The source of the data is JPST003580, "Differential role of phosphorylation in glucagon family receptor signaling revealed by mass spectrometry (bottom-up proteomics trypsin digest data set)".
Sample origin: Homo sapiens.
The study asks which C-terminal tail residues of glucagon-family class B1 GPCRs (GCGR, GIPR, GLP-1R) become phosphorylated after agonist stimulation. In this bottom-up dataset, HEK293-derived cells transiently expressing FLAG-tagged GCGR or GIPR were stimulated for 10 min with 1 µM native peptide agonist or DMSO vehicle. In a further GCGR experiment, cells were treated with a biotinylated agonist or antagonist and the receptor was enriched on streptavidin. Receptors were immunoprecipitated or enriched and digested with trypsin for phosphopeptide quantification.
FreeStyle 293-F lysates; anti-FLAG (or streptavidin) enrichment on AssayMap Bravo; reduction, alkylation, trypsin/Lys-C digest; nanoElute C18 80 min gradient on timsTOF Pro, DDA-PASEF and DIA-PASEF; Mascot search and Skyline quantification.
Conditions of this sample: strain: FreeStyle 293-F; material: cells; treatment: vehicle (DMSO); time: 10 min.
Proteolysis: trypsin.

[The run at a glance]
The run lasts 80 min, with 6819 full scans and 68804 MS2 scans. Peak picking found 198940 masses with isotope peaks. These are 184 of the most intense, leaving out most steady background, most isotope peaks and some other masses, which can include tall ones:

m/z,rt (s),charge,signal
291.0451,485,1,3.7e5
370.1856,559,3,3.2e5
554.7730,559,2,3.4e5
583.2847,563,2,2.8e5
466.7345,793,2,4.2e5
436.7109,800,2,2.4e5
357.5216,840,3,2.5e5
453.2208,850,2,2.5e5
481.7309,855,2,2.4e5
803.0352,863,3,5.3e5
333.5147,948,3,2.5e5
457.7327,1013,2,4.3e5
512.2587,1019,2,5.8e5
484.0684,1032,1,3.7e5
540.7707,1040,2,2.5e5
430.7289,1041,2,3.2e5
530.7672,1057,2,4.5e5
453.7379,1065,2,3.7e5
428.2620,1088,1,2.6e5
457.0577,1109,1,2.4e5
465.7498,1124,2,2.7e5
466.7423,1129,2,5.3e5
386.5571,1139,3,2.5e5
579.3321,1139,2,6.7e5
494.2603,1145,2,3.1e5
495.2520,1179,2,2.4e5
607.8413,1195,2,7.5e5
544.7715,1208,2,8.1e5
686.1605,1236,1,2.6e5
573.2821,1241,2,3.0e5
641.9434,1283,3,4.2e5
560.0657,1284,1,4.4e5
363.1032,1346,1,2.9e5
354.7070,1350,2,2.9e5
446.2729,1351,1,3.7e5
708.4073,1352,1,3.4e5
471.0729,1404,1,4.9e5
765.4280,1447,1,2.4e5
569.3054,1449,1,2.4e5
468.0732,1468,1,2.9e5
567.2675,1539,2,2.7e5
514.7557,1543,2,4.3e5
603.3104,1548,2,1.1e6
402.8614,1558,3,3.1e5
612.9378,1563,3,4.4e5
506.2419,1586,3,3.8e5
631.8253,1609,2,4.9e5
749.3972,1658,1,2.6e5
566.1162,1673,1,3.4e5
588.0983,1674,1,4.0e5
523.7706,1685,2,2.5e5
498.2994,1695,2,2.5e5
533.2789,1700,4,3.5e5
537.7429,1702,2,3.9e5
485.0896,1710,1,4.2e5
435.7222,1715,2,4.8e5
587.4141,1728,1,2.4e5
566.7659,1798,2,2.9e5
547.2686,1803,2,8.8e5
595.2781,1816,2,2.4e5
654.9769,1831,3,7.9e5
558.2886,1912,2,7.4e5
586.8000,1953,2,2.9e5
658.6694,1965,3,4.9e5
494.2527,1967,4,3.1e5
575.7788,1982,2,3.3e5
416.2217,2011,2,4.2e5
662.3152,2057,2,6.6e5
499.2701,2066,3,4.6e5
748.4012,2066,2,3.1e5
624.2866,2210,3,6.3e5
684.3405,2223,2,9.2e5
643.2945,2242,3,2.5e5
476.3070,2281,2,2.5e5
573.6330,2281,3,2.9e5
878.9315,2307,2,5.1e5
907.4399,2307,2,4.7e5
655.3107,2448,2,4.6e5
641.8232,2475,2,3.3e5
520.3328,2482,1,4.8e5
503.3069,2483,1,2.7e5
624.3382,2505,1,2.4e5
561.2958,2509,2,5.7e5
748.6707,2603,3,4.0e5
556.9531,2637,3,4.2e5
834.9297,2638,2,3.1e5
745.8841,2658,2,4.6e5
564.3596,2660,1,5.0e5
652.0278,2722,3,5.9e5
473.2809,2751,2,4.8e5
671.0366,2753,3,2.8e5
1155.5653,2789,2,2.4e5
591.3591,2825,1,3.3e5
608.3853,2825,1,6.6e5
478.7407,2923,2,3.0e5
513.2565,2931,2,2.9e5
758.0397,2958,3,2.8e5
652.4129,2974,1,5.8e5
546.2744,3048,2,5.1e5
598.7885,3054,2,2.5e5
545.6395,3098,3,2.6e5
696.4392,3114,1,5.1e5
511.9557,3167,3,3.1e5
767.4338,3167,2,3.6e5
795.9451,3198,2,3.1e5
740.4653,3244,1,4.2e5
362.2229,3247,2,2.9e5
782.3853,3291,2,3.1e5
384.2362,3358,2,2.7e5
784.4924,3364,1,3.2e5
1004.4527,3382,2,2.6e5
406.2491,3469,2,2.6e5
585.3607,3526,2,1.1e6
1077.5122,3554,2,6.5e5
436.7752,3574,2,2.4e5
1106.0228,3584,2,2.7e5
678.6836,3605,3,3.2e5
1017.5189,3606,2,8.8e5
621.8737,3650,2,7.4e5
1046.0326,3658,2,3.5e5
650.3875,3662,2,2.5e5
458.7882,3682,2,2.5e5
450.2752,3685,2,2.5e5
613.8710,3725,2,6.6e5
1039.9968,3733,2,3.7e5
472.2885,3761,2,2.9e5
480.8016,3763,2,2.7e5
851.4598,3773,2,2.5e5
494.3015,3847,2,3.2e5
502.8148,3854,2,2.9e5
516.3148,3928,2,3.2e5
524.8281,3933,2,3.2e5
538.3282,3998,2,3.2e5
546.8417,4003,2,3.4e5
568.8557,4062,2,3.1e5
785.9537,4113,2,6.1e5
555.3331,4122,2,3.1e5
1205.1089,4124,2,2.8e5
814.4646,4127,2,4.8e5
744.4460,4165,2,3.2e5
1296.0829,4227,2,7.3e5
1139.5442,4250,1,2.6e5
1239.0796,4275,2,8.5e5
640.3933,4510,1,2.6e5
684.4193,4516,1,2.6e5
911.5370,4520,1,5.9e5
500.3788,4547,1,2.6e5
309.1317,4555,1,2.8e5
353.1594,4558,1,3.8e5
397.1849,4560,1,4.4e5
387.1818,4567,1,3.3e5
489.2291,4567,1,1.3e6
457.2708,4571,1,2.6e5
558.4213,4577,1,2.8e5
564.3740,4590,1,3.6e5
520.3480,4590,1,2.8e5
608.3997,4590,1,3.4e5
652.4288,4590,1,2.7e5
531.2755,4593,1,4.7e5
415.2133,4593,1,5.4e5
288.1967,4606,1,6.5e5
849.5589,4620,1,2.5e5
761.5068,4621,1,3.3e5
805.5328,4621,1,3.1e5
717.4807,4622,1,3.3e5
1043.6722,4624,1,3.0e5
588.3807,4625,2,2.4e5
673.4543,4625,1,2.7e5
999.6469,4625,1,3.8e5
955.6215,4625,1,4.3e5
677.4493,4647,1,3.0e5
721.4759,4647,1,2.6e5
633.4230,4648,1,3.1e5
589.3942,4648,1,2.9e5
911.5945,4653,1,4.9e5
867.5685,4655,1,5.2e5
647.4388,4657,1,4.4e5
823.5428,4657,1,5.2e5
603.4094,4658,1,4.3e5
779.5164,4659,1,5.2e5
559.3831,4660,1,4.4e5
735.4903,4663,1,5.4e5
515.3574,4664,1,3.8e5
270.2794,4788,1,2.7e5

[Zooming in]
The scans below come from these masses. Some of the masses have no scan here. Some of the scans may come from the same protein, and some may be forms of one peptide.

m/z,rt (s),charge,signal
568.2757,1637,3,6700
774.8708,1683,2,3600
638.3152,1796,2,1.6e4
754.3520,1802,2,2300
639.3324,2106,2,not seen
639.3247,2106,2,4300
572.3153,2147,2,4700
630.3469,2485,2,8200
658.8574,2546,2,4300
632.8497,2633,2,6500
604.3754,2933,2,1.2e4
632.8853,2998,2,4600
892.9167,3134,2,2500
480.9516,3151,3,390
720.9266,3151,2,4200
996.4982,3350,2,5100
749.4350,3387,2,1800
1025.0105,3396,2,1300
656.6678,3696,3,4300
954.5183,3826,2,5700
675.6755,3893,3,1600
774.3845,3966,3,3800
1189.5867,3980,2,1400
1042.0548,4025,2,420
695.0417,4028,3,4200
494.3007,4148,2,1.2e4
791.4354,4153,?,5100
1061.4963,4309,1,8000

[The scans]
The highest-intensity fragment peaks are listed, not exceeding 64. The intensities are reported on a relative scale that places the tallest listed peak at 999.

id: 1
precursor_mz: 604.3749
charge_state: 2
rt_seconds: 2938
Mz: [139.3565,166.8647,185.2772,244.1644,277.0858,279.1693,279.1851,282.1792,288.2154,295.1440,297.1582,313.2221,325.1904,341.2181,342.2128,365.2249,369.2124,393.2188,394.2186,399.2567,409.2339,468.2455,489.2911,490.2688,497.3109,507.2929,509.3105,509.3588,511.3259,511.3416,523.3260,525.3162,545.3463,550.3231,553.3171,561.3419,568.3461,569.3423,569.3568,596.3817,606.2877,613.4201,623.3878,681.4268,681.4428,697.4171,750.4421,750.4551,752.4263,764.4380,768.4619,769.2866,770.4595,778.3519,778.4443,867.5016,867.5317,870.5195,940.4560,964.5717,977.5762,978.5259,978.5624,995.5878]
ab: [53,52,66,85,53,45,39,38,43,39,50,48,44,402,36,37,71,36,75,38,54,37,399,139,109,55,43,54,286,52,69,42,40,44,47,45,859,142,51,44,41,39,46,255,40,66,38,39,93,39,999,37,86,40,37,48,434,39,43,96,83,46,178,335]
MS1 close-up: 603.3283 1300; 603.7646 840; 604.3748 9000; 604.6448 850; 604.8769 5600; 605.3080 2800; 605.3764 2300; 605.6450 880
Possible sequences:
1) VLQVSIGPGLPK (very high)
From: Unconventional myosin-Ie (MYO1E, Q12965)
Ions assigned: y2 = 244.1644, a3 = 313.2221, b3 = 341.2181, y10-H2O(2+) = 489.2911, b5-H2O = 509.3105, y5 = 511.3259, y6 = 568.3461, b6-NH3 = 623.3878, y7 = 681.4268, b7 = 697.4171, y8-H2O = 750.4551, y8 = 768.4619, y9 = 867.5317, b10 = 964.5717, y10-H2O = 977.5762, y10-NH3 = 978.5624, y10 = 995.5878

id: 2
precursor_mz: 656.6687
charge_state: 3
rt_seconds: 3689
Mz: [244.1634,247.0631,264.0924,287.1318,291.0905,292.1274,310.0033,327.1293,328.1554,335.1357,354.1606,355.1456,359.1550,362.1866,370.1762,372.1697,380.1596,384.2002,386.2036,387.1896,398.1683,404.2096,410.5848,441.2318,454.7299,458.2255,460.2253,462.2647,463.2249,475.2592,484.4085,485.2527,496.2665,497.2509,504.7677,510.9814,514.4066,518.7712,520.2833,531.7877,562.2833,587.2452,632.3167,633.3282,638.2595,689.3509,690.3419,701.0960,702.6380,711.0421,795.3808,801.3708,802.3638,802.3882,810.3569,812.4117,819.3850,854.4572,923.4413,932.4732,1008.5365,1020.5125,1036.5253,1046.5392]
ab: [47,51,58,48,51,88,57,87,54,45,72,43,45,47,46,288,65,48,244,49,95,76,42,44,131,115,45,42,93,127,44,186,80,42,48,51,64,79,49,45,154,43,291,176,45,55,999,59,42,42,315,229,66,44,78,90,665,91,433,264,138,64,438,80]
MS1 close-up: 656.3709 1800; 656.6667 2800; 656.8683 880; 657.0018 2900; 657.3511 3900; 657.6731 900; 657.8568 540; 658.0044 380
Possible sequences:
1) SFHIFYQLIEGASAEQK (very high)
From: Unconventional myosin-Ie (MYO1E, Q12965)
Ions assigned: int(YQ) = 292.1274, b3-H2O = 354.1606, int(ASAE) = 359.1550, b3 = 372.1697, y3-H2O = 386.2036, y3-NH3 = 387.1896, y3 = 404.2096, y4-NH3 = 458.2255, y4 = 475.2592, b4 = 485.2527, b8(2+) = 518.7712, y5 = 562.2833, b5 = 632.3167, y6 = 633.3282, y7 = 690.3419, b6 = 795.3808, y8-H2O = 801.3708, y8-NH3 = 802.3638, y8 = 819.3850, b7 = 923.4413, y9 = 932.4732, a8 = 1008.5365, b8 = 1036.5253

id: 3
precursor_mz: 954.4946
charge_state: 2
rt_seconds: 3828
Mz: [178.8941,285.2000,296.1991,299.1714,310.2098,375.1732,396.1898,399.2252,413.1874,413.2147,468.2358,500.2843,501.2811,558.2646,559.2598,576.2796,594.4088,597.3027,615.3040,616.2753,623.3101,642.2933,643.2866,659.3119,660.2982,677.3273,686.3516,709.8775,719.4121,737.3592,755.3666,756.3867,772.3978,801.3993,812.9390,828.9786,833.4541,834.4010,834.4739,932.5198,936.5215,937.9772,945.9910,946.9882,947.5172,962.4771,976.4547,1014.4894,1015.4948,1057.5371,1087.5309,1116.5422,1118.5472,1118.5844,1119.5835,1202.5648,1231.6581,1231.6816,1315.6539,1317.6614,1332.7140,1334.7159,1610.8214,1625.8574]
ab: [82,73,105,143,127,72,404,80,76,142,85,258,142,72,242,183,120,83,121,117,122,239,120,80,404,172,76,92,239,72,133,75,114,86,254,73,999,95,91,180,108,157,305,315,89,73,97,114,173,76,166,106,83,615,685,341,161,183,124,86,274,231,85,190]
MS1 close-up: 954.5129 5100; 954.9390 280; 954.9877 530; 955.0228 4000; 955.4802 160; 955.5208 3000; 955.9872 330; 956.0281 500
Possible sequences:
1) (+57.02)-QLNYTIGEVPISFVDR (moderate)
From: Dolichol-phosphate mannosyltransferase subunit 1 (DPM1, O60762), if the peptide is right
Ions assigned: b2 = 299.1714, int(VPI) = 310.2098, b3-NH3 = 396.1898, int(IGEV) = 399.2252, b3 = 413.2147, b4-H2O = 558.2646, b4-NH3 = 559.2598, b4 = 576.2796, y5 = 623.3101, b5-H2O = 659.3119, b5-NH3 = 660.2982, b5 = 677.3273, b6-H2O = 772.3978, y7 = 833.4541, y8 = 932.5198, p-NH3(2+) = 945.9910, b9-H2O = 1057.5371, y10 = 1118.5844, y10+i = 1119.5835, y11 = 1231.6581, y12 = 1332.7140

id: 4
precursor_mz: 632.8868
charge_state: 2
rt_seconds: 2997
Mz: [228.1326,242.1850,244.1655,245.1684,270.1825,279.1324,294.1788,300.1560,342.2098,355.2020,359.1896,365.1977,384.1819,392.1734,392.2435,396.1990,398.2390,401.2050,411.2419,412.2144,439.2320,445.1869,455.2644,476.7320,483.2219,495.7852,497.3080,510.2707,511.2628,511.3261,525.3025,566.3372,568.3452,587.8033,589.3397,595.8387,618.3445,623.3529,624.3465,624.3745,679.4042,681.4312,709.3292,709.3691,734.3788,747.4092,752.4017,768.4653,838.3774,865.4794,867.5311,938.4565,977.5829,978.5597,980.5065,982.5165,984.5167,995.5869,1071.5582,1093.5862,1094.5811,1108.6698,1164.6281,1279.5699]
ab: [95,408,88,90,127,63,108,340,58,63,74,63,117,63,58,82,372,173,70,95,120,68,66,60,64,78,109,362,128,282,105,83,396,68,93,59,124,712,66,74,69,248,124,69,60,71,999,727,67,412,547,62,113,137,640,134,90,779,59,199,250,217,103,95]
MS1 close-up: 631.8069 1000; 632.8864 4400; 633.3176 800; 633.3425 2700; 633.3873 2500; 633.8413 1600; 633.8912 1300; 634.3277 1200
Compared with scan 1, this peptide measures about 57.02 Da heavier. Recurring here: that scan's y2, y5, y6, y7, y8, y9 and y10. Shifted by that mass: scan 1's b3 to 398.2390.
Possible sequences:
1) (+57.02)-VLQVSIGPGLPK (moderate)
From: Unconventional myosin-Ie (MYO1E, Q12965), if the peptide is right
Ions assigned: a2 = 242.1850, y2 = 244.1655, b2 = 270.1825, b3 = 398.2390, b4 = 497.3080, y5 = 511.3261, b5-H2O = 566.3372, y6 = 568.3452, p-NH3(2+) = 624.3745, y7 = 681.4312, y8 = 768.4653, y9 = 867.5311, y10-H2O = 977.5829, y10-NH3 = 978.5597, y10 = 995.5869, y11 = 1108.6698

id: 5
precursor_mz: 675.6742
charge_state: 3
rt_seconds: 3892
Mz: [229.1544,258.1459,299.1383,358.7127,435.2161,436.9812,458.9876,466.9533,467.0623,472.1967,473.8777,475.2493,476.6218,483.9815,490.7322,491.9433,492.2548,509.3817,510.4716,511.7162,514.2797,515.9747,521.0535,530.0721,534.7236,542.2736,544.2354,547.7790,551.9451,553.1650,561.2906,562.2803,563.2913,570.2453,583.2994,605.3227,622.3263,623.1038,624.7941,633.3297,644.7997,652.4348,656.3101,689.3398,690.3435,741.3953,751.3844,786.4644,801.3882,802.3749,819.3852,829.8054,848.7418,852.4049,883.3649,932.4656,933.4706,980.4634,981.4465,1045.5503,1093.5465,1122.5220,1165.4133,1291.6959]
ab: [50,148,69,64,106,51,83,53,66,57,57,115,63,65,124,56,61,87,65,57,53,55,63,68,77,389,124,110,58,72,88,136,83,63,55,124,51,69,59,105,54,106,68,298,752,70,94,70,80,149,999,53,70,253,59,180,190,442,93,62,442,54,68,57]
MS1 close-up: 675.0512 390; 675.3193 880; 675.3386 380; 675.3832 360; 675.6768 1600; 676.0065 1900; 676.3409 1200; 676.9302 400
Possible sequences:
1) (+57.02)-SFHIFYQLIEGASAEQK (low)
2) SFH(+57.02)IFYQLIEGASAEQK (very low)
From: Unconventional myosin-Ie (MYO1E, Q12965), if the peptide is right
Ions assigned, taking the likeliest candidate: y2-NH3 = 258.1459, y4 = 475.2493, b7(2+) = 490.7322, y10-H2O(2+) = 514.2797, b4 = 542.2736, y5 = 562.2803, y6 = 633.3297, b5 = 689.3398, y7 = 690.3435, y8 = 819.3852, b6 = 852.4049, y9 = 932.4656, y9+i = 933.4706, b7 = 980.4634, y10 = 1045.5503, b8 = 1093.5465

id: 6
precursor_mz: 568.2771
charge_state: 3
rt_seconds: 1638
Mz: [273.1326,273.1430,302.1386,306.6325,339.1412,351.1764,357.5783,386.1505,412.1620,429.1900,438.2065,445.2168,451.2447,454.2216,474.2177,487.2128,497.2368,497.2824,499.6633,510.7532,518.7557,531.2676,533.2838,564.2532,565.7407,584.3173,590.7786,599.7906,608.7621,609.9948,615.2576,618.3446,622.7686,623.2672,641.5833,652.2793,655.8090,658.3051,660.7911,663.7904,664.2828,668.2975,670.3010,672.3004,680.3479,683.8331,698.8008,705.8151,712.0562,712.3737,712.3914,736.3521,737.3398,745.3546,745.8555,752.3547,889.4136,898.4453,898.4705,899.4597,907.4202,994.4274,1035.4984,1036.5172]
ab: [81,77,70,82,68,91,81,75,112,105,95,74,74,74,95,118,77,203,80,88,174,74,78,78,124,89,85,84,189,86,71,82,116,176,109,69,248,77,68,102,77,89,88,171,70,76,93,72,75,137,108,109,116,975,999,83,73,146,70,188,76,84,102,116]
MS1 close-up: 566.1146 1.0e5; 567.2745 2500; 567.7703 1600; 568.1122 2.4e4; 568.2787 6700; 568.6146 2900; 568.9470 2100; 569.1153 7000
Possible sequences:
1) (+57.02)-GVYQYHWQSHNVK (moderate)
From: Unconventional myosin-Ie (MYO1E, Q12965), if the peptide is right
Ions assigned: int(SHN) = 339.1412, int(HNV) = 351.1764, int(QYH) = 429.1900, int(SHNV) = 438.2065, b7-H2O(2+) = 487.2128, y11(3+) = 497.2368, y4 = 497.2824, y5 = 584.3173, y9-H2O(2+) = 590.7786, y9(2+) = 599.7906, b10-NH3(2+) = 663.7904, b5 = 668.2975, b10(2+) = 672.3004, y6 = 712.3737, y11-H2O(2+) = 736.3521, y11(2+) = 745.3546, y11(2+)+i = 745.8555, y7 = 898.4453, y8 = 1035.4984

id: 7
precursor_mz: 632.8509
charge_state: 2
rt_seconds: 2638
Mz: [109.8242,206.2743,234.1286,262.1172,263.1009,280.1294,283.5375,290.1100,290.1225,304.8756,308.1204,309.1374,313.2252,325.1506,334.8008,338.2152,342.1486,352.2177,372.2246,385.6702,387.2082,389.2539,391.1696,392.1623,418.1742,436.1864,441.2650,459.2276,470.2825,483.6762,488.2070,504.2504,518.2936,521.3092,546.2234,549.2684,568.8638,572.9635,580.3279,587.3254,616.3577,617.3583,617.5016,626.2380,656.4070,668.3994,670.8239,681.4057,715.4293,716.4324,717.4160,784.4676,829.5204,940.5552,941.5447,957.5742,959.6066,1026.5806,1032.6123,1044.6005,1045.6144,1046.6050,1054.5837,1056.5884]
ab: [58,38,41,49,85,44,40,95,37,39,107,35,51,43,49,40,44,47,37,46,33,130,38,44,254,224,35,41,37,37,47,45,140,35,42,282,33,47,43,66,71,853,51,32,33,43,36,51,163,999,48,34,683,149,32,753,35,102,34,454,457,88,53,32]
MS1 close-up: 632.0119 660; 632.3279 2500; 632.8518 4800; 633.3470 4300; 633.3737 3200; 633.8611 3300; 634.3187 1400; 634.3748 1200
Possible sequences:
1) (+57.02)-YSQLVVETIR (high)
From: Histone H1.10 (H1-10, Q92522)
Ions assigned: a2 = 280.1294, b2-H2O = 290.1100, b2 = 308.1204, y3-NH3 = 372.2246, y3 = 389.2539, b3-H2O = 418.1742, b3 = 436.1864, y8-H2O(2+) = 470.2825, y4 = 518.2936, b4 = 549.2684, y5 = 617.3583, y6 = 716.4324, y7 = 829.5204, y8-NH3 = 940.5552, y8 = 957.5742, y9-H2O = 1026.5806, y9 = 1044.6005

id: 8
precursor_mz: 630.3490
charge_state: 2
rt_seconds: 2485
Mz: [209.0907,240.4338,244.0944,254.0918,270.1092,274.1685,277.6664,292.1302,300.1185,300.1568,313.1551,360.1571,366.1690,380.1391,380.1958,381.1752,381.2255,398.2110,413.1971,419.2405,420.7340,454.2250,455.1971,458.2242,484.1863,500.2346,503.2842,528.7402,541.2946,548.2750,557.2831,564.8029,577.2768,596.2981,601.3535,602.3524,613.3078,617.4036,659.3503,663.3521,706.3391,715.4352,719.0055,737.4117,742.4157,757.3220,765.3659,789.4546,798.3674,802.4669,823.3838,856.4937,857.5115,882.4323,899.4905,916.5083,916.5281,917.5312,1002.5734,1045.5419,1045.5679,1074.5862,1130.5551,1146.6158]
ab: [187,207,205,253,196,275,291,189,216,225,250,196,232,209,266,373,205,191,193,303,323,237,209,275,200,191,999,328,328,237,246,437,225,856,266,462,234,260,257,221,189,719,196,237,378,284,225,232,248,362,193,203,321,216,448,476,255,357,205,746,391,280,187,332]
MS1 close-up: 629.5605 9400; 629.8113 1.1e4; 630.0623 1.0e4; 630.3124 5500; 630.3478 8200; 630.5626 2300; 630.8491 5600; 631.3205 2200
Possible sequences:
1) ITENSIVENLK (very high)
From: Unconventional myosin-Ie (MYO1E, Q12965)
Ions assigned: b4 = 458.2242, y4 = 503.2842, y10-H2O(2+) = 564.8029, y5 = 602.3524, y6 = 715.4352, y7 = 802.4669, y8-NH3 = 899.4905, y8 = 916.5083, y9 = 1045.5419, y10 = 1146.6158

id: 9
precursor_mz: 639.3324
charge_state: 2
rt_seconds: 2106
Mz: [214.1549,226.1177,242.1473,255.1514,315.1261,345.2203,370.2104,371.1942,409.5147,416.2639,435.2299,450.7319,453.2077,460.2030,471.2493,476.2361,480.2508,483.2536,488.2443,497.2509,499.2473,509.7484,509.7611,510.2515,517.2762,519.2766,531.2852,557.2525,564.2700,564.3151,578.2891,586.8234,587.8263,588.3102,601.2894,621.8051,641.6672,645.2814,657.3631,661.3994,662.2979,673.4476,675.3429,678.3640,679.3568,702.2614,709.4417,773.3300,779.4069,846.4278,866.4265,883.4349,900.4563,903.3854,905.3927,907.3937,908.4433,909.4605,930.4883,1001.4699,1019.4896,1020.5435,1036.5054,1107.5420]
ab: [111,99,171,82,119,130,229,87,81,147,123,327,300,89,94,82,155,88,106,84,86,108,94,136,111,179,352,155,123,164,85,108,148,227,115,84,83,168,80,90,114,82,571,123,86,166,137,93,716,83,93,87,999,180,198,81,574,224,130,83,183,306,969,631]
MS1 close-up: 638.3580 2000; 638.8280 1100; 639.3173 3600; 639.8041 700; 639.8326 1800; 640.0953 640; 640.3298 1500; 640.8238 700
Possible sequences:
1) (+57.02)-IAQETFDAAVR (high)
From: Armadillo repeat-containing protein 6 (ARMC6, Q6NXE6)
Ions assigned: a2 = 214.1549, b2 = 242.1473, y3 = 345.2203, b3 = 370.2104, y4 = 416.2639, b4 = 499.2473, y9-H2O(2+) = 509.7484, y9-NH3(2+) = 510.2515, y5 = 531.2852, y6 = 678.3640, y7 = 779.4069, y8 = 908.4433, y9-NH3 = 1019.4896, y9 = 1036.5054, y10 = 1107.5420

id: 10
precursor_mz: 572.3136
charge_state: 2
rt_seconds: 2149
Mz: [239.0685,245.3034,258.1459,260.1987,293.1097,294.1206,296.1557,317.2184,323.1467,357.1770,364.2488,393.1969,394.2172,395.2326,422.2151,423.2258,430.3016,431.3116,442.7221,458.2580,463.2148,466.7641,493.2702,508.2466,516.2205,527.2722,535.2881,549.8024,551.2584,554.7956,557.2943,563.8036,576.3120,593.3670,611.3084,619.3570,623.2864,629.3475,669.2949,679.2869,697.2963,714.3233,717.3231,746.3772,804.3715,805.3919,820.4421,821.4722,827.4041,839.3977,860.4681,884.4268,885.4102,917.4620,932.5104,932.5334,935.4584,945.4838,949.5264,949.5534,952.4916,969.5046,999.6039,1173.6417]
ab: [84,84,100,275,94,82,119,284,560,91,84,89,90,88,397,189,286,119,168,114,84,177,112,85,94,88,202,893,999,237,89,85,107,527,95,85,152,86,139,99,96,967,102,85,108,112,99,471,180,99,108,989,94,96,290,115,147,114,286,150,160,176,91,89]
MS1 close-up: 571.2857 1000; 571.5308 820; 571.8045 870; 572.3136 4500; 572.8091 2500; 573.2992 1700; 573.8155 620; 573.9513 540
Possible sequences:
1) (+57.02)-HQVEYLGLK (moderate)
2) H(+57.02)QVEYLGLK (very low)
From: Unconventional myosin-Ie (MYO1E, Q12965) (or a close relative)
Ions assigned, taking the likeliest candidate: y2 = 260.1987, y3 = 317.2184, b2 = 323.1467, int(QVE) = 357.1770, a3 = 394.2172, b3 = 422.2151, y4 = 430.3016, b7(2+) = 442.7221, y8-NH3(2+) = 466.7641, b4 = 551.2584, p-NH3(2+) = 563.8036, y5 = 593.3670, b5-NH3 = 697.2963, b5 = 714.3233, y7 = 821.4722, b6 = 827.4041, b7 = 884.4268, y8-NH3 = 932.5104, y8 = 949.5264

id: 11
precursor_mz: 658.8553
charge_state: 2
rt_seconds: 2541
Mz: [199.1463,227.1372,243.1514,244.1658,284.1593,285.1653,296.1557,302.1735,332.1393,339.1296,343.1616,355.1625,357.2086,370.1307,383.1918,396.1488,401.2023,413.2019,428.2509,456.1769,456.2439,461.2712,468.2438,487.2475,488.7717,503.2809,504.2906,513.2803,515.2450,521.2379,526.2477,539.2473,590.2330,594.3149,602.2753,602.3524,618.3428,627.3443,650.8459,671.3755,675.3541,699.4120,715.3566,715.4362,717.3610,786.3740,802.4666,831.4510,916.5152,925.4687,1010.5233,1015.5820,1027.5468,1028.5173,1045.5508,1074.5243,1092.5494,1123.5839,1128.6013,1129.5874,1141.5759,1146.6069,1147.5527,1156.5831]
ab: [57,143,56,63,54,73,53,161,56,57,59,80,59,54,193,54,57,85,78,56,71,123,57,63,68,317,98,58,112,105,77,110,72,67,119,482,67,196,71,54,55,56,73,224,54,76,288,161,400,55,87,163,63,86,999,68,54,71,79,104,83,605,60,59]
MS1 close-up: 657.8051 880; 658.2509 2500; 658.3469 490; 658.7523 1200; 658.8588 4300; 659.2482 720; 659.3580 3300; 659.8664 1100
Compared with scan 8, the neutral mass is about 57.01 Da heavier. Shared peaks include scan 8's y4, y5, y6, y7, y8, y9 and y10. Shifted by that mass: that scan's b4 to 515.2450.
Possible sequences:
1) (+57.02)-ITENSIVENLK (high)
From: Unconventional myosin-Ie (MYO1E, Q12965)
Ions assigned: a2 = 244.1658, int(VEN) = 343.1616, y3-NH3 = 357.2086, b3-H2O = 383.1918, b3 = 401.2023, int(IVEN) = 456.2439, a4 = 487.2475, y4 = 503.2809, b4 = 515.2450, b5 = 602.2753, y5 = 602.3524, b6 = 715.3566, y6 = 715.4362, y7 = 802.4666, y8 = 916.5152, b8-H2O = 925.4687, y9-H2O = 1027.5468, y9-NH3 = 1028.5173, y9 = 1045.5508, y10-H2O = 1128.6013, y10-NH3 = 1129.5874, y10 = 1146.6069

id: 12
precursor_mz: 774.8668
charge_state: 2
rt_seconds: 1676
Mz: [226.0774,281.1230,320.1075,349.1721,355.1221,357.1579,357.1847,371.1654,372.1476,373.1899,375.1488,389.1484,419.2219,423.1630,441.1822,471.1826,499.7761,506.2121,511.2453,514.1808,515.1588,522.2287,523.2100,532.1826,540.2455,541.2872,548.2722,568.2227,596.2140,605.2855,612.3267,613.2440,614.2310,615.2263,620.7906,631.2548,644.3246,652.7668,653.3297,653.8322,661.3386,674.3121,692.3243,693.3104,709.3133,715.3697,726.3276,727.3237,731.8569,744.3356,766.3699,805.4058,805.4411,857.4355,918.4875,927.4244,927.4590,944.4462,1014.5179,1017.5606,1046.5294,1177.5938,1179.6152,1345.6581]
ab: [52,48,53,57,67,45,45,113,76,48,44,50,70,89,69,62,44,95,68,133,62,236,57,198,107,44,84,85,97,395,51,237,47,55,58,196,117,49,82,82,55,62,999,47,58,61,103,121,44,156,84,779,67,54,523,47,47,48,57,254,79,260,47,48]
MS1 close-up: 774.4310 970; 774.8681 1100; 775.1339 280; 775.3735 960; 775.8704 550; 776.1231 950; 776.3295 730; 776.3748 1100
Possible sequences:
1) ENQC(+57.02)VIISGESGAGK (very high)
From: Unconventional myosin-Ie (MYO1E, Q12965) (or a close relative)
Ions assigned: b3-NH3 = 355.1221, b3 = 372.1476, int(C(+57.02)VI) = 373.1899, y5 = 419.2219, b4-H2O = 514.1808, b4-NH3 = 515.1588, b4 = 532.1826, y6 = 548.2722, y7 = 605.2855, b5-H2O = 613.2440, b5-NH3 = 614.2310, b5 = 631.2548, y13-H2O(2+) = 644.3246, y13(2+) = 653.3297, y13(2+)+i = 653.8322, y8-H2O = 674.3121, y8 = 692.3243, b6-H2O = 726.3276, b6 = 744.3356, p-NH3(2+) = 766.3699, y9 = 805.4058, b7 = 857.4355, y10 = 918.4875, b8-NH3 = 927.4244, b8 = 944.4462, y11 = 1017.5606, y12 = 1177.5938

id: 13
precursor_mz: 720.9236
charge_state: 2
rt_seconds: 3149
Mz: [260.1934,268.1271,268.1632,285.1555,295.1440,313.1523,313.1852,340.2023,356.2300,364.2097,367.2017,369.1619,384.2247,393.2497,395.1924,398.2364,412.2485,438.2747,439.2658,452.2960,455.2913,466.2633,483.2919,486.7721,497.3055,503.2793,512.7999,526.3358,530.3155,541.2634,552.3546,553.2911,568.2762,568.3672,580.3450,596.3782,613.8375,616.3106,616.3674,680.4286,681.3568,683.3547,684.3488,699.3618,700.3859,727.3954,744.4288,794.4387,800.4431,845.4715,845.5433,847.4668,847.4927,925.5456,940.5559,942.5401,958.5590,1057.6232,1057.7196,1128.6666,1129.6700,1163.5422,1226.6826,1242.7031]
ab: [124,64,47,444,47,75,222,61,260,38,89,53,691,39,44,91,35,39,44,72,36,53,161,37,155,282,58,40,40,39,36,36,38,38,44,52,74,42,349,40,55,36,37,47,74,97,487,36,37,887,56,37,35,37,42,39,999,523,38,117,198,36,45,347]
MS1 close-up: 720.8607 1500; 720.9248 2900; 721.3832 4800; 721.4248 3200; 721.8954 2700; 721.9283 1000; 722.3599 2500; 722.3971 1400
Possible sequences:
1) VVNAVLTQIDQIK (very high)
From: Pachytene checkpoint protein 2 homolog (TRIP13, Q15645)
Ions assigned: y2 = 260.1934, int(VNA) = 285.1555, b3 = 313.1852, a4 = 356.2300, y6-NH3(2+) = 364.2097, b4-NH3 = 367.2017, b4 = 384.2247, int(NAVL) = 398.2364, b5-NH3 = 466.2633, b5 = 483.2919, y4 = 503.2793, b6 = 596.3782, y5 = 616.3674, y6-NH3 = 727.3954, y6 = 744.4288, y7 = 845.4715, y8-H2O = 940.5559, y8 = 958.5590, y9 = 1057.6232, y10 = 1128.6666, y11 = 1242.7031

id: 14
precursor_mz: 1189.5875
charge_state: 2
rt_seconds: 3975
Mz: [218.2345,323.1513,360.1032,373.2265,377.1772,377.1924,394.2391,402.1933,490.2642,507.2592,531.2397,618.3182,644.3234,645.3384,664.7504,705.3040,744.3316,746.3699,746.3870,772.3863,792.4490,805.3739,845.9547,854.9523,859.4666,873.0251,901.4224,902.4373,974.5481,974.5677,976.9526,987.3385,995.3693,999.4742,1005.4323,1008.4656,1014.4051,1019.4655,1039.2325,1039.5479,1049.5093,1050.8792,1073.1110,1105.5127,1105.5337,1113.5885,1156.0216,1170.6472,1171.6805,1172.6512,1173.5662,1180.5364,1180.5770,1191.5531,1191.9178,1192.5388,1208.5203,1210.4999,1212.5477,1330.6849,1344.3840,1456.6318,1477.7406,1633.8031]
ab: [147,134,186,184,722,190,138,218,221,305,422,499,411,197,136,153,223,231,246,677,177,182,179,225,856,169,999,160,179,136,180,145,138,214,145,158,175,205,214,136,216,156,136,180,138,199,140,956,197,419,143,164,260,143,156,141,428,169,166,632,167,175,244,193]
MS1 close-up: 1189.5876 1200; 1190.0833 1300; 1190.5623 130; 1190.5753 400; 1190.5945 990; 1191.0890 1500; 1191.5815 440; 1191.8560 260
Possible sequences:
1) (+57.02)-IGSSELQEFC(+57.02)PTILQQLDSR (moderate)
From: Metal cation symporter ZIP14 (SLC39A14, Q15043), if the peptide is right
Ions assigned: y3 = 377.1772, b4 = 402.1933, y4 = 490.2642, b5 = 531.2397, y5 = 618.3182, b6 = 644.3234, y6 = 746.3870, b7 = 772.3863, y7 = 859.4666, b8 = 901.4224, y10 = 1170.6472, p-H2O(2+) = 1180.5770, b10 = 1208.5203, y11 = 1330.6849, y12 = 1477.7406

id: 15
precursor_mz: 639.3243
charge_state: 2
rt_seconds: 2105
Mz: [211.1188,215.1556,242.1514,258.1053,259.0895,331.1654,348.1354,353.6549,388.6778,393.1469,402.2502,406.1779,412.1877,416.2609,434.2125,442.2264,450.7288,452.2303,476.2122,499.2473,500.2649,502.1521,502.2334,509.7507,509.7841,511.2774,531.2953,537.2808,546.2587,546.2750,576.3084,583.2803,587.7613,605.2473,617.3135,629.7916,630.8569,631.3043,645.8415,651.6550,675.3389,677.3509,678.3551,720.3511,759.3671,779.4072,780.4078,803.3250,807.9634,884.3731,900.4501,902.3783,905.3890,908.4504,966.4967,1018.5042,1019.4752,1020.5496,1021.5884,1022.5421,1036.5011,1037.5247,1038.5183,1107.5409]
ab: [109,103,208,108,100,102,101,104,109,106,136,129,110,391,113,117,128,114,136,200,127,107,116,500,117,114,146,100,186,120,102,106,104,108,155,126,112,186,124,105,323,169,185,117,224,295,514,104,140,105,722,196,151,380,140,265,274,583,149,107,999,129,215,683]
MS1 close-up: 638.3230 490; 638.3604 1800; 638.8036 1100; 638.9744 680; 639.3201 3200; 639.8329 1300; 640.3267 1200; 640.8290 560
Same precursor as scan 9 and at about the same time. Recurring here: that scan's b4, y4, y5, y6, y7, y8, y9 and y10.
Possible sequences:
1) (+57.02)-IAQETFDAAVR (high)
From: Armadillo repeat-containing protein 6 (ARMC6, Q6NXE6)
Ions assigned: b2 = 242.1514, y6-NH3(2+) = 331.1654, y4 = 416.2609, b4 = 499.2473, y9-H2O(2+) = 509.7507, y5 = 531.2953, b5-NH3 = 583.2803, y6 = 678.3551, y7 = 779.4072, y8 = 908.4504, y9-H2O = 1018.5042, y9-NH3 = 1019.4752, y9 = 1036.5011, y10 = 1107.5409

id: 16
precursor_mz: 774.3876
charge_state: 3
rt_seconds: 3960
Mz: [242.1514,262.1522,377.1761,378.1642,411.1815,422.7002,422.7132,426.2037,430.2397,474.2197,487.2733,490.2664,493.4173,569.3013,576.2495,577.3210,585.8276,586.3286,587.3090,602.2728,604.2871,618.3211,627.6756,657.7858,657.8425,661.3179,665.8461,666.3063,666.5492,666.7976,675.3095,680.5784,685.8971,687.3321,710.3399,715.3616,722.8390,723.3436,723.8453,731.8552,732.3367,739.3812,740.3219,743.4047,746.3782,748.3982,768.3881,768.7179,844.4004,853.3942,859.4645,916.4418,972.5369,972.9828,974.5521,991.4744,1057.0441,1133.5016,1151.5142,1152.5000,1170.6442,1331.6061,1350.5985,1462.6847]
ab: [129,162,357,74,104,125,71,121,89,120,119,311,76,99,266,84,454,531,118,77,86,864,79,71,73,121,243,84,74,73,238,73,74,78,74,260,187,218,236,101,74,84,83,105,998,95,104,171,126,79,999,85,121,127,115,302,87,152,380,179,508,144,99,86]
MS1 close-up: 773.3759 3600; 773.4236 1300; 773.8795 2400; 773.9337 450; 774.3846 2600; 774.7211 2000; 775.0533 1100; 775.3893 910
Possible sequences:
1) IGSSELQEFC(+57.02)PTILQQLDSR (very high)
From: Metal cation symporter ZIP14 (SLC39A14, Q15043)
Ions assigned: int(LQ) = 242.1514, y2 = 262.1522, y3 = 377.1761, y7(2+) = 430.2397, b5 = 474.2197, y4 = 490.2664, b6-H2O = 569.3013, y10-NH3(2+) = 577.3210, y10(2+) = 585.8276, y10(2+)+i = 586.3286, b6 = 587.3090, y5 = 618.3211, y11(2+) = 665.8461, b7 = 715.3616, y12(2+) = 739.3812, y6 = 746.3782, p-H2O(3+) = 768.3881, p-NH3(3+) = 768.7179, b8 = 844.4004, y7 = 859.4645, y8 = 972.5369, b9 = 991.4744, b10-H2O = 1133.5016, b10 = 1151.5142, y10 = 1170.6442, b12-H2O = 1331.6061, b13 = 1462.6847

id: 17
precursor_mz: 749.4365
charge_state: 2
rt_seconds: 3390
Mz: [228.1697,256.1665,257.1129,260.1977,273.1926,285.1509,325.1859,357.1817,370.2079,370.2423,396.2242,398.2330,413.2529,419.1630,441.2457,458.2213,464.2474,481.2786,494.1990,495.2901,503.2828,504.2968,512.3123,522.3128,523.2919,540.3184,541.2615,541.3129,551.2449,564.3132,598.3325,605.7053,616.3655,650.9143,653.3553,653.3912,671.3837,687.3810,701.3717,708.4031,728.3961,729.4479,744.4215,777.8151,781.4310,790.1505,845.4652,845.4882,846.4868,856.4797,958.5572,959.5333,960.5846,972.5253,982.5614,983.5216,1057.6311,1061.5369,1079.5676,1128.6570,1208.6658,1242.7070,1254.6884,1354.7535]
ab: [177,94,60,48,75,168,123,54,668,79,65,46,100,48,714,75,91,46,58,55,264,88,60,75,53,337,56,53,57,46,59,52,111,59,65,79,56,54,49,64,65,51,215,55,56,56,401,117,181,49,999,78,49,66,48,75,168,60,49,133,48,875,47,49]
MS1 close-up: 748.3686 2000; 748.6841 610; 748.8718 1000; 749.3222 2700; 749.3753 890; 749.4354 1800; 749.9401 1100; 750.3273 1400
Relative to scan 13, this peptide measures about 57.03 Da heavier. The peaks in common include that scan's y4, y5, y6, y7, y8, y9, y10 and y11. Moved by the same mass: that scan's b3 to 370.2079, b4 to 441.2457, b5 to 540.3184, b6 to 653.3912.
Possible sequences:
1) (+57.02)-VVNAVLTQIDQIK (high)
From: Pachytene checkpoint protein 2 homolog (TRIP13, Q15645)
Ions assigned: a2 = 228.1697, b2 = 256.1665, y2 = 260.1977, b3 = 370.2079, y3-H2O = 370.2423, a4 = 413.2529, b4 = 441.2457, int(TQID) = 458.2213, y4 = 503.2828, b5-H2O = 522.3128, b5-NH3 = 523.2919, b5 = 540.3184, y5 = 616.3655, b6 = 653.3912, y12(2+) = 671.3837, y6 = 744.4215, y7 = 845.4652, y8 = 958.5572, y9 = 1057.6311, y10 = 1128.6570, y11 = 1242.7070

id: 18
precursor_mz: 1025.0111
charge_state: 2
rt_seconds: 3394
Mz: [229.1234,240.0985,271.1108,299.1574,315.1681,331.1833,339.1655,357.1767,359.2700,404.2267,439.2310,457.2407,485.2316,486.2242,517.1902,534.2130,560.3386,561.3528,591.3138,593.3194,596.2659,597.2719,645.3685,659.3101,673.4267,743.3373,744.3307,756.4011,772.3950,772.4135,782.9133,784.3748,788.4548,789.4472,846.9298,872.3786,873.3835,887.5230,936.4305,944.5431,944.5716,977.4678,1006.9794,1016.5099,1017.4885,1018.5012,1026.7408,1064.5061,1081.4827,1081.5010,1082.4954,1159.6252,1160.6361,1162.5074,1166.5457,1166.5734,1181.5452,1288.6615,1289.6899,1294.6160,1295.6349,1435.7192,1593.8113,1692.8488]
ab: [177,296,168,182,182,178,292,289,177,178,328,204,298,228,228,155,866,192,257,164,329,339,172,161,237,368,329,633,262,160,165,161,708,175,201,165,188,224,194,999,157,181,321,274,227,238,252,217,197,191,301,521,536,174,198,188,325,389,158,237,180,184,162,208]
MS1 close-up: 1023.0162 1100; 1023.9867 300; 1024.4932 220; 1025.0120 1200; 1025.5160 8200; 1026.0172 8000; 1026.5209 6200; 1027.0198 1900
Possible sequences:
1) (+57.02)-EAVEQFESQGVDLSNIVK (low)
2) E(+57.02)AVEQFESQGVDLSNIVK (very low)
From: Armadillo repeat-containing protein 6 (ARMC6, Q6NXE6), if the peptide is right
Ions assigned, taking the likeliest candidate: b2-H2O = 240.0985, int(LSN) = 315.1681, b3-H2O = 339.1655, b3 = 357.1767, y3 = 359.2700, b4 = 486.2242, y5 = 560.3386, b5-H2O = 596.2659, y6 = 673.4267, b6-H2O = 743.3373, b6-NH3 = 744.3307, y7 = 788.4548, y15(2+) = 846.9298, b7-H2O = 872.3786, y8 = 887.5230, y9 = 944.5431, p-NH3(2+) = 1016.5099, y11 = 1159.6252, y11+i = 1160.6361, b10 = 1162.5074, y12 = 1288.6615, y15 = 1692.8488

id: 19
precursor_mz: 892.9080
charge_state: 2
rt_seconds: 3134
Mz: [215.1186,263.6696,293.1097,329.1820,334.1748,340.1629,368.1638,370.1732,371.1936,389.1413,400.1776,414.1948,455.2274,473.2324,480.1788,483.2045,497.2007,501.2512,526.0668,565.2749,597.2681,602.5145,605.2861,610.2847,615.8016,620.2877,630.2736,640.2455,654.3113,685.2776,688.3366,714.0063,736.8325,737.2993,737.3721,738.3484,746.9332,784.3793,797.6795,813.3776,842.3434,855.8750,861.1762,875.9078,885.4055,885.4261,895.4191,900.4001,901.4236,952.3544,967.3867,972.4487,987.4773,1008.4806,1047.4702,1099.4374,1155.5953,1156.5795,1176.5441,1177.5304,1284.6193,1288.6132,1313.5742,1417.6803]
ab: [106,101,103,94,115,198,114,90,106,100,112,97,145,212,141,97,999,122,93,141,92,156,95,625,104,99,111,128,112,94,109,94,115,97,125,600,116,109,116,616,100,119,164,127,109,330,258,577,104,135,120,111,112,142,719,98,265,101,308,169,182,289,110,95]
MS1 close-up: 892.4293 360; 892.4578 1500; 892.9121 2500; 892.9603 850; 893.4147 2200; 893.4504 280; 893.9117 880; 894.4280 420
Possible sequences:
1) (+57.02)-YFEIQFSPGGEPDGGK (low)
From: Unconventional myosin-Ie (MYO1E, Q12965), if the peptide is right
Ions assigned: a2 = 340.1629, b2 = 368.1638, int(EIQ) = 371.1936, y5-H2O = 455.2274, y5 = 473.2324, b3 = 497.2007, b4 = 610.2847, b5 = 738.3484, y9 = 813.3776, b6 = 885.4055, y10 = 900.4001, b7 = 972.4487, y11 = 1047.4702, y13 = 1288.6132, y14 = 1417.6803

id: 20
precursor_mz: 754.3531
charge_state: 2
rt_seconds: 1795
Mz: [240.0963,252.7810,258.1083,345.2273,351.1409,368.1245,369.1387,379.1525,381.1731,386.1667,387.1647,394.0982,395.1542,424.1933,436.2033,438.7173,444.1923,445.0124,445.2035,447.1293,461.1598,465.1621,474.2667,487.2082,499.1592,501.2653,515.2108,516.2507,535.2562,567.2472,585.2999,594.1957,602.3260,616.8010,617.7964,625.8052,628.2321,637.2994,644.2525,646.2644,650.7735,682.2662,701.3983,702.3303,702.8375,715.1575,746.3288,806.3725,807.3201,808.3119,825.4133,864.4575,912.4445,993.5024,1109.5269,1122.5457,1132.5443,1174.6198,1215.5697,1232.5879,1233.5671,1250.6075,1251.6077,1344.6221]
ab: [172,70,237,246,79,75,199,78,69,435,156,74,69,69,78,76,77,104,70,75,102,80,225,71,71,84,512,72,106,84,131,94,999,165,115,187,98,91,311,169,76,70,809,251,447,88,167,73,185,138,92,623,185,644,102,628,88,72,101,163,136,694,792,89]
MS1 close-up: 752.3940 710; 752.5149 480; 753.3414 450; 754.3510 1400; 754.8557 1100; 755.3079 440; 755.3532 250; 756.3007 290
Possible sequences:
1) (+57.02)-AEQEEYVQEGIR (moderate)
From: Unconventional myosin-Ie (MYO1E, Q12965) (or a close relative), if the peptide is right
Ions assigned: b2-H2O = 240.0963, b2 = 258.1083, y3 = 345.2273, b3-NH3 = 369.1387, b3 = 386.1667, y4 = 474.2667, b4 = 515.2108, y5-NH3 = 585.2999, y5 = 602.3260, y10-H2O(2+) = 616.8010, y10(2+) = 625.8052, b5 = 644.2525, y6 = 701.3983, b6 = 807.3201, y7 = 864.4575, y8 = 993.5024, y9 = 1122.5457, y10-H2O = 1232.5879, y10-NH3 = 1233.5671, y10 = 1250.6075, y10+i = 1251.6077

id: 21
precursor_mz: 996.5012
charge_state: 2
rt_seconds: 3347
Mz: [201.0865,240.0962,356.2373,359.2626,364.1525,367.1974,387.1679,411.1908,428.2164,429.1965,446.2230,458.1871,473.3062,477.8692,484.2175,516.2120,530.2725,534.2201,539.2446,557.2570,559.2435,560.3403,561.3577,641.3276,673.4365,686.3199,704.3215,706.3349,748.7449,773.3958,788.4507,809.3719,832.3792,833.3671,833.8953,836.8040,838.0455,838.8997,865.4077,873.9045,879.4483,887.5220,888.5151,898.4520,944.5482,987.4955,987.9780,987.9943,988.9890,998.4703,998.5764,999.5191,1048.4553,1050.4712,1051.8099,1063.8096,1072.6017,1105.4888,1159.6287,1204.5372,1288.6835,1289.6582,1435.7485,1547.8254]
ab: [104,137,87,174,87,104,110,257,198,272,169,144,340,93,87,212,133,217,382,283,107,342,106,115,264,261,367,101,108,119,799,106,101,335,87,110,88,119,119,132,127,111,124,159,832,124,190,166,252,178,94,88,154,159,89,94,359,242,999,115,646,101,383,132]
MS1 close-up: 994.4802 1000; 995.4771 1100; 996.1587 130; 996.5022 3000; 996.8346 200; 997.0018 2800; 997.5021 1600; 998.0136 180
Possible sequences:
1) EAVEQFESQGVDLSNIVK (very high)
From: Armadillo repeat-containing protein 6 (ARMC6, Q6NXE6)
Ions assigned: b2 = 201.0865, y3 = 359.2626, int(FES) = 364.1525, b4-H2O = 411.1908, int(AVEQ) = 428.2164, b4 = 429.1965, y4 = 473.3062, int(EQFE) = 534.2201, b5-H2O = 539.2446, b5 = 557.2570, y5 = 560.3403, y6 = 673.4365, b6-H2O = 686.3199, b6 = 704.3215, y14-H2O(2+) = 773.3958, y7 = 788.4507, b7 = 833.3671, y8 = 887.5220, y9 = 944.5482, p-H2O(2+) = 987.4955, p-NH3(2+) = 987.9943, b9 = 1048.4553, y10 = 1072.6017, b10 = 1105.4888, y11 = 1159.6287, b11 = 1204.5372, y12 = 1288.6835, y13 = 1435.7485

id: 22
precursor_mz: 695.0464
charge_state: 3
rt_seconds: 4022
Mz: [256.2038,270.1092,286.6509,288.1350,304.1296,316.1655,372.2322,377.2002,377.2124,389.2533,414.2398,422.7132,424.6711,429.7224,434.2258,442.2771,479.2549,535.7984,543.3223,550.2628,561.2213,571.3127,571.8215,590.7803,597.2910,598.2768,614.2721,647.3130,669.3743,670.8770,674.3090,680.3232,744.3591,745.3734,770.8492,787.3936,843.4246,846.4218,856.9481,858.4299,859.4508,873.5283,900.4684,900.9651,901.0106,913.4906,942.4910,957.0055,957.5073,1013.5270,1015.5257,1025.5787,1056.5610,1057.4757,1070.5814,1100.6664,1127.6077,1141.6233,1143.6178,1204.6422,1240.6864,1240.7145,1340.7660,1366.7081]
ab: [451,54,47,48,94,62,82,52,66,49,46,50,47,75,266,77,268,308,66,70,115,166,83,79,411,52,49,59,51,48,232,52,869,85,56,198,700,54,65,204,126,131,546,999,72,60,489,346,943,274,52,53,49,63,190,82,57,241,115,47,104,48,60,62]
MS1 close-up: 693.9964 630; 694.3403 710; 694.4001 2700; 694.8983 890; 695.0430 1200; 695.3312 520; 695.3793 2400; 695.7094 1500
Possible sequences:
1) SRGRVC(+57.02)AIGIAPWGIVENK (high)
From: Transient receptor potential cation channel subfamily M member 1 (TRPM1, Q7Z4N2)
Ions assigned: b9(2+) = 479.2549, b10(2+) = 535.7984, b11(2+) = 571.3127, b7 = 787.3936, b8 = 900.4684, y8 = 942.4910, b9 = 957.5073, y9 = 1013.5270, b10 = 1070.5814, b11 = 1141.6233

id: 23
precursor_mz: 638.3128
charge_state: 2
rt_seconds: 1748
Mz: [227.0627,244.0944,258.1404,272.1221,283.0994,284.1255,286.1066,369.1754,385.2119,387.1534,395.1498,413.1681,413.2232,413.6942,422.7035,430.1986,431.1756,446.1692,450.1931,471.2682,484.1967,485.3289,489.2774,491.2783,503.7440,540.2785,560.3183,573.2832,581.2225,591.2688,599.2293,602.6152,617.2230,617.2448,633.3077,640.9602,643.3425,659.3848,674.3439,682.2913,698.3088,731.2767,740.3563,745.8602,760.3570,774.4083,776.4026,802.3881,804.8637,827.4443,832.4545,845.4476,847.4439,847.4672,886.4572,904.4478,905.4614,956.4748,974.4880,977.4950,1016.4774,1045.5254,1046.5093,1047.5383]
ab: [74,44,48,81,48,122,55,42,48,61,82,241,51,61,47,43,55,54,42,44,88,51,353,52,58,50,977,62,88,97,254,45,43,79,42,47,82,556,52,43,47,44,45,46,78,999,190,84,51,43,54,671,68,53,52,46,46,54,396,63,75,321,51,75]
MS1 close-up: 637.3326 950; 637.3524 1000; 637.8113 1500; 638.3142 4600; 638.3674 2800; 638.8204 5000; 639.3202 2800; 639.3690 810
Possible sequences:
1) ETAEADVASLNR (very high)
From: Isoform 2 of Tropomyosin alpha-1 chain (TPM1, P09493-2) (or a close relative)
Ions assigned: int(AEA) = 272.1221, b3-H2O = 284.1255, int(AEAD) = 387.1534, b4-H2O = 413.1681, b4 = 431.1756, y4-H2O = 471.2682, y4 = 489.2774, y5 = 560.3183, b6-H2O = 599.2293, b6 = 617.2448, y6 = 659.3848, y7 = 774.4083, y8-H2O = 827.4443, y8 = 845.4476, y9-H2O = 956.4748, y9 = 974.4880, y10 = 1045.5254

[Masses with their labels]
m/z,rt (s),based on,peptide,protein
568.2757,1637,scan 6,(+57.02)-GVYQYHWQSHNVK (uncertain),"MYO1E, if the peptide is right"
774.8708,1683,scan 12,ENQC(+57.02)VIISGESGAGK,MYO1E (or a close relative)
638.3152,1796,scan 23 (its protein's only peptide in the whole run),ETAEADVASLNR,TPM1 (or a close relative) (rests on one peptide)
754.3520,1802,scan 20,(+57.02)-AEQEEYVQEGIR (uncertain),"MYO1E (or a close relative), if the peptide is right"
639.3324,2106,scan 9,(+57.02)-IAQETFDAAVR,ARMC6
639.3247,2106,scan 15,(+57.02)-IAQETFDAAVR,ARMC6
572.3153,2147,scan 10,(+57.02)-HQVEYLGLK (site uncertain),MYO1E (or a close relative)
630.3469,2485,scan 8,ITENSIVENLK,MYO1E
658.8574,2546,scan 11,(+57.02)-ITENSIVENLK,MYO1E
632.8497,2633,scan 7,(+57.02)-YSQLVVETIR,H1-10
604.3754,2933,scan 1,VLQVSIGPGLPK,MYO1E
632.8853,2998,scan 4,(+57.02)-VLQVSIGPGLPK (uncertain),"MYO1E, if the peptide is right"
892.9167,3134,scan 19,(+57.02)-YFEIQFSPGGEPDGGK (only a guess),"MYO1E, if the peptide is right"
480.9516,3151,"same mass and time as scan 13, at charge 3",VVNAVLTQIDQIK,TRIP13
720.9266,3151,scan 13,VVNAVLTQIDQIK,TRIP13
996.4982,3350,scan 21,EAVEQFESQGVDLSNIVK,ARMC6
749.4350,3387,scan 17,(+57.02)-VVNAVLTQIDQIK,TRIP13
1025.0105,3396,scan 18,(+57.02)-EAVEQFESQGVDLSNIVK (uncertain),"ARMC6, if the peptide is right"
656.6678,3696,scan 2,SFHIFYQLIEGASAEQK,MYO1E
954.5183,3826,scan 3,(+57.02)-QLNYTIGEVPISFVDR (uncertain),"DPM1, if the peptide is right"
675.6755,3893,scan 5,(+57.02)-SFHIFYQLIEGASAEQK (only a guess),"MYO1E, if the peptide is right"
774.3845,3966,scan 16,IGSSELQEFC(+57.02)PTILQQLDSR,SLC39A14
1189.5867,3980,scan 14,(+57.02)-IGSSELQEFC(+57.02)PTILQQLDSR (uncertain),"SLC39A14, if the peptide is right"
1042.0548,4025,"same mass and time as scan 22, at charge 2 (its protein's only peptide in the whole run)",SRGRVC(+57.02)AIGIAPWGIVENK,TRPM1 (rests on one peptide)
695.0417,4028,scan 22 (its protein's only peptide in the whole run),SRGRVC(+57.02)AIGIAPWGIVENK,TRPM1 (rests on one peptide)
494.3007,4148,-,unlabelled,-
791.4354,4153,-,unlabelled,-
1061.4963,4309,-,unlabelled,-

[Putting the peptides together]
- Scans 1, 2, 8, 10, 11 and 12: 5 peptides of Unconventional myosin-Ie (MYO1E, Q12965). These scans cover residues 30-40, 104-118, 208-224, 605-613 and 915-926 of its 1108 residues. 2 of the peptides could also come from a close relative. Scans 4, 5, 6, 19 and 20 may belong here too.
- Scans 9, 15 and 21: 2 peptides of Armadillo repeat-containing protein 6 (ARMC6, Q6NXE6). These scans cover residues 31-41 and 57-74 of its 501 residues. Scan 18 may belong here too.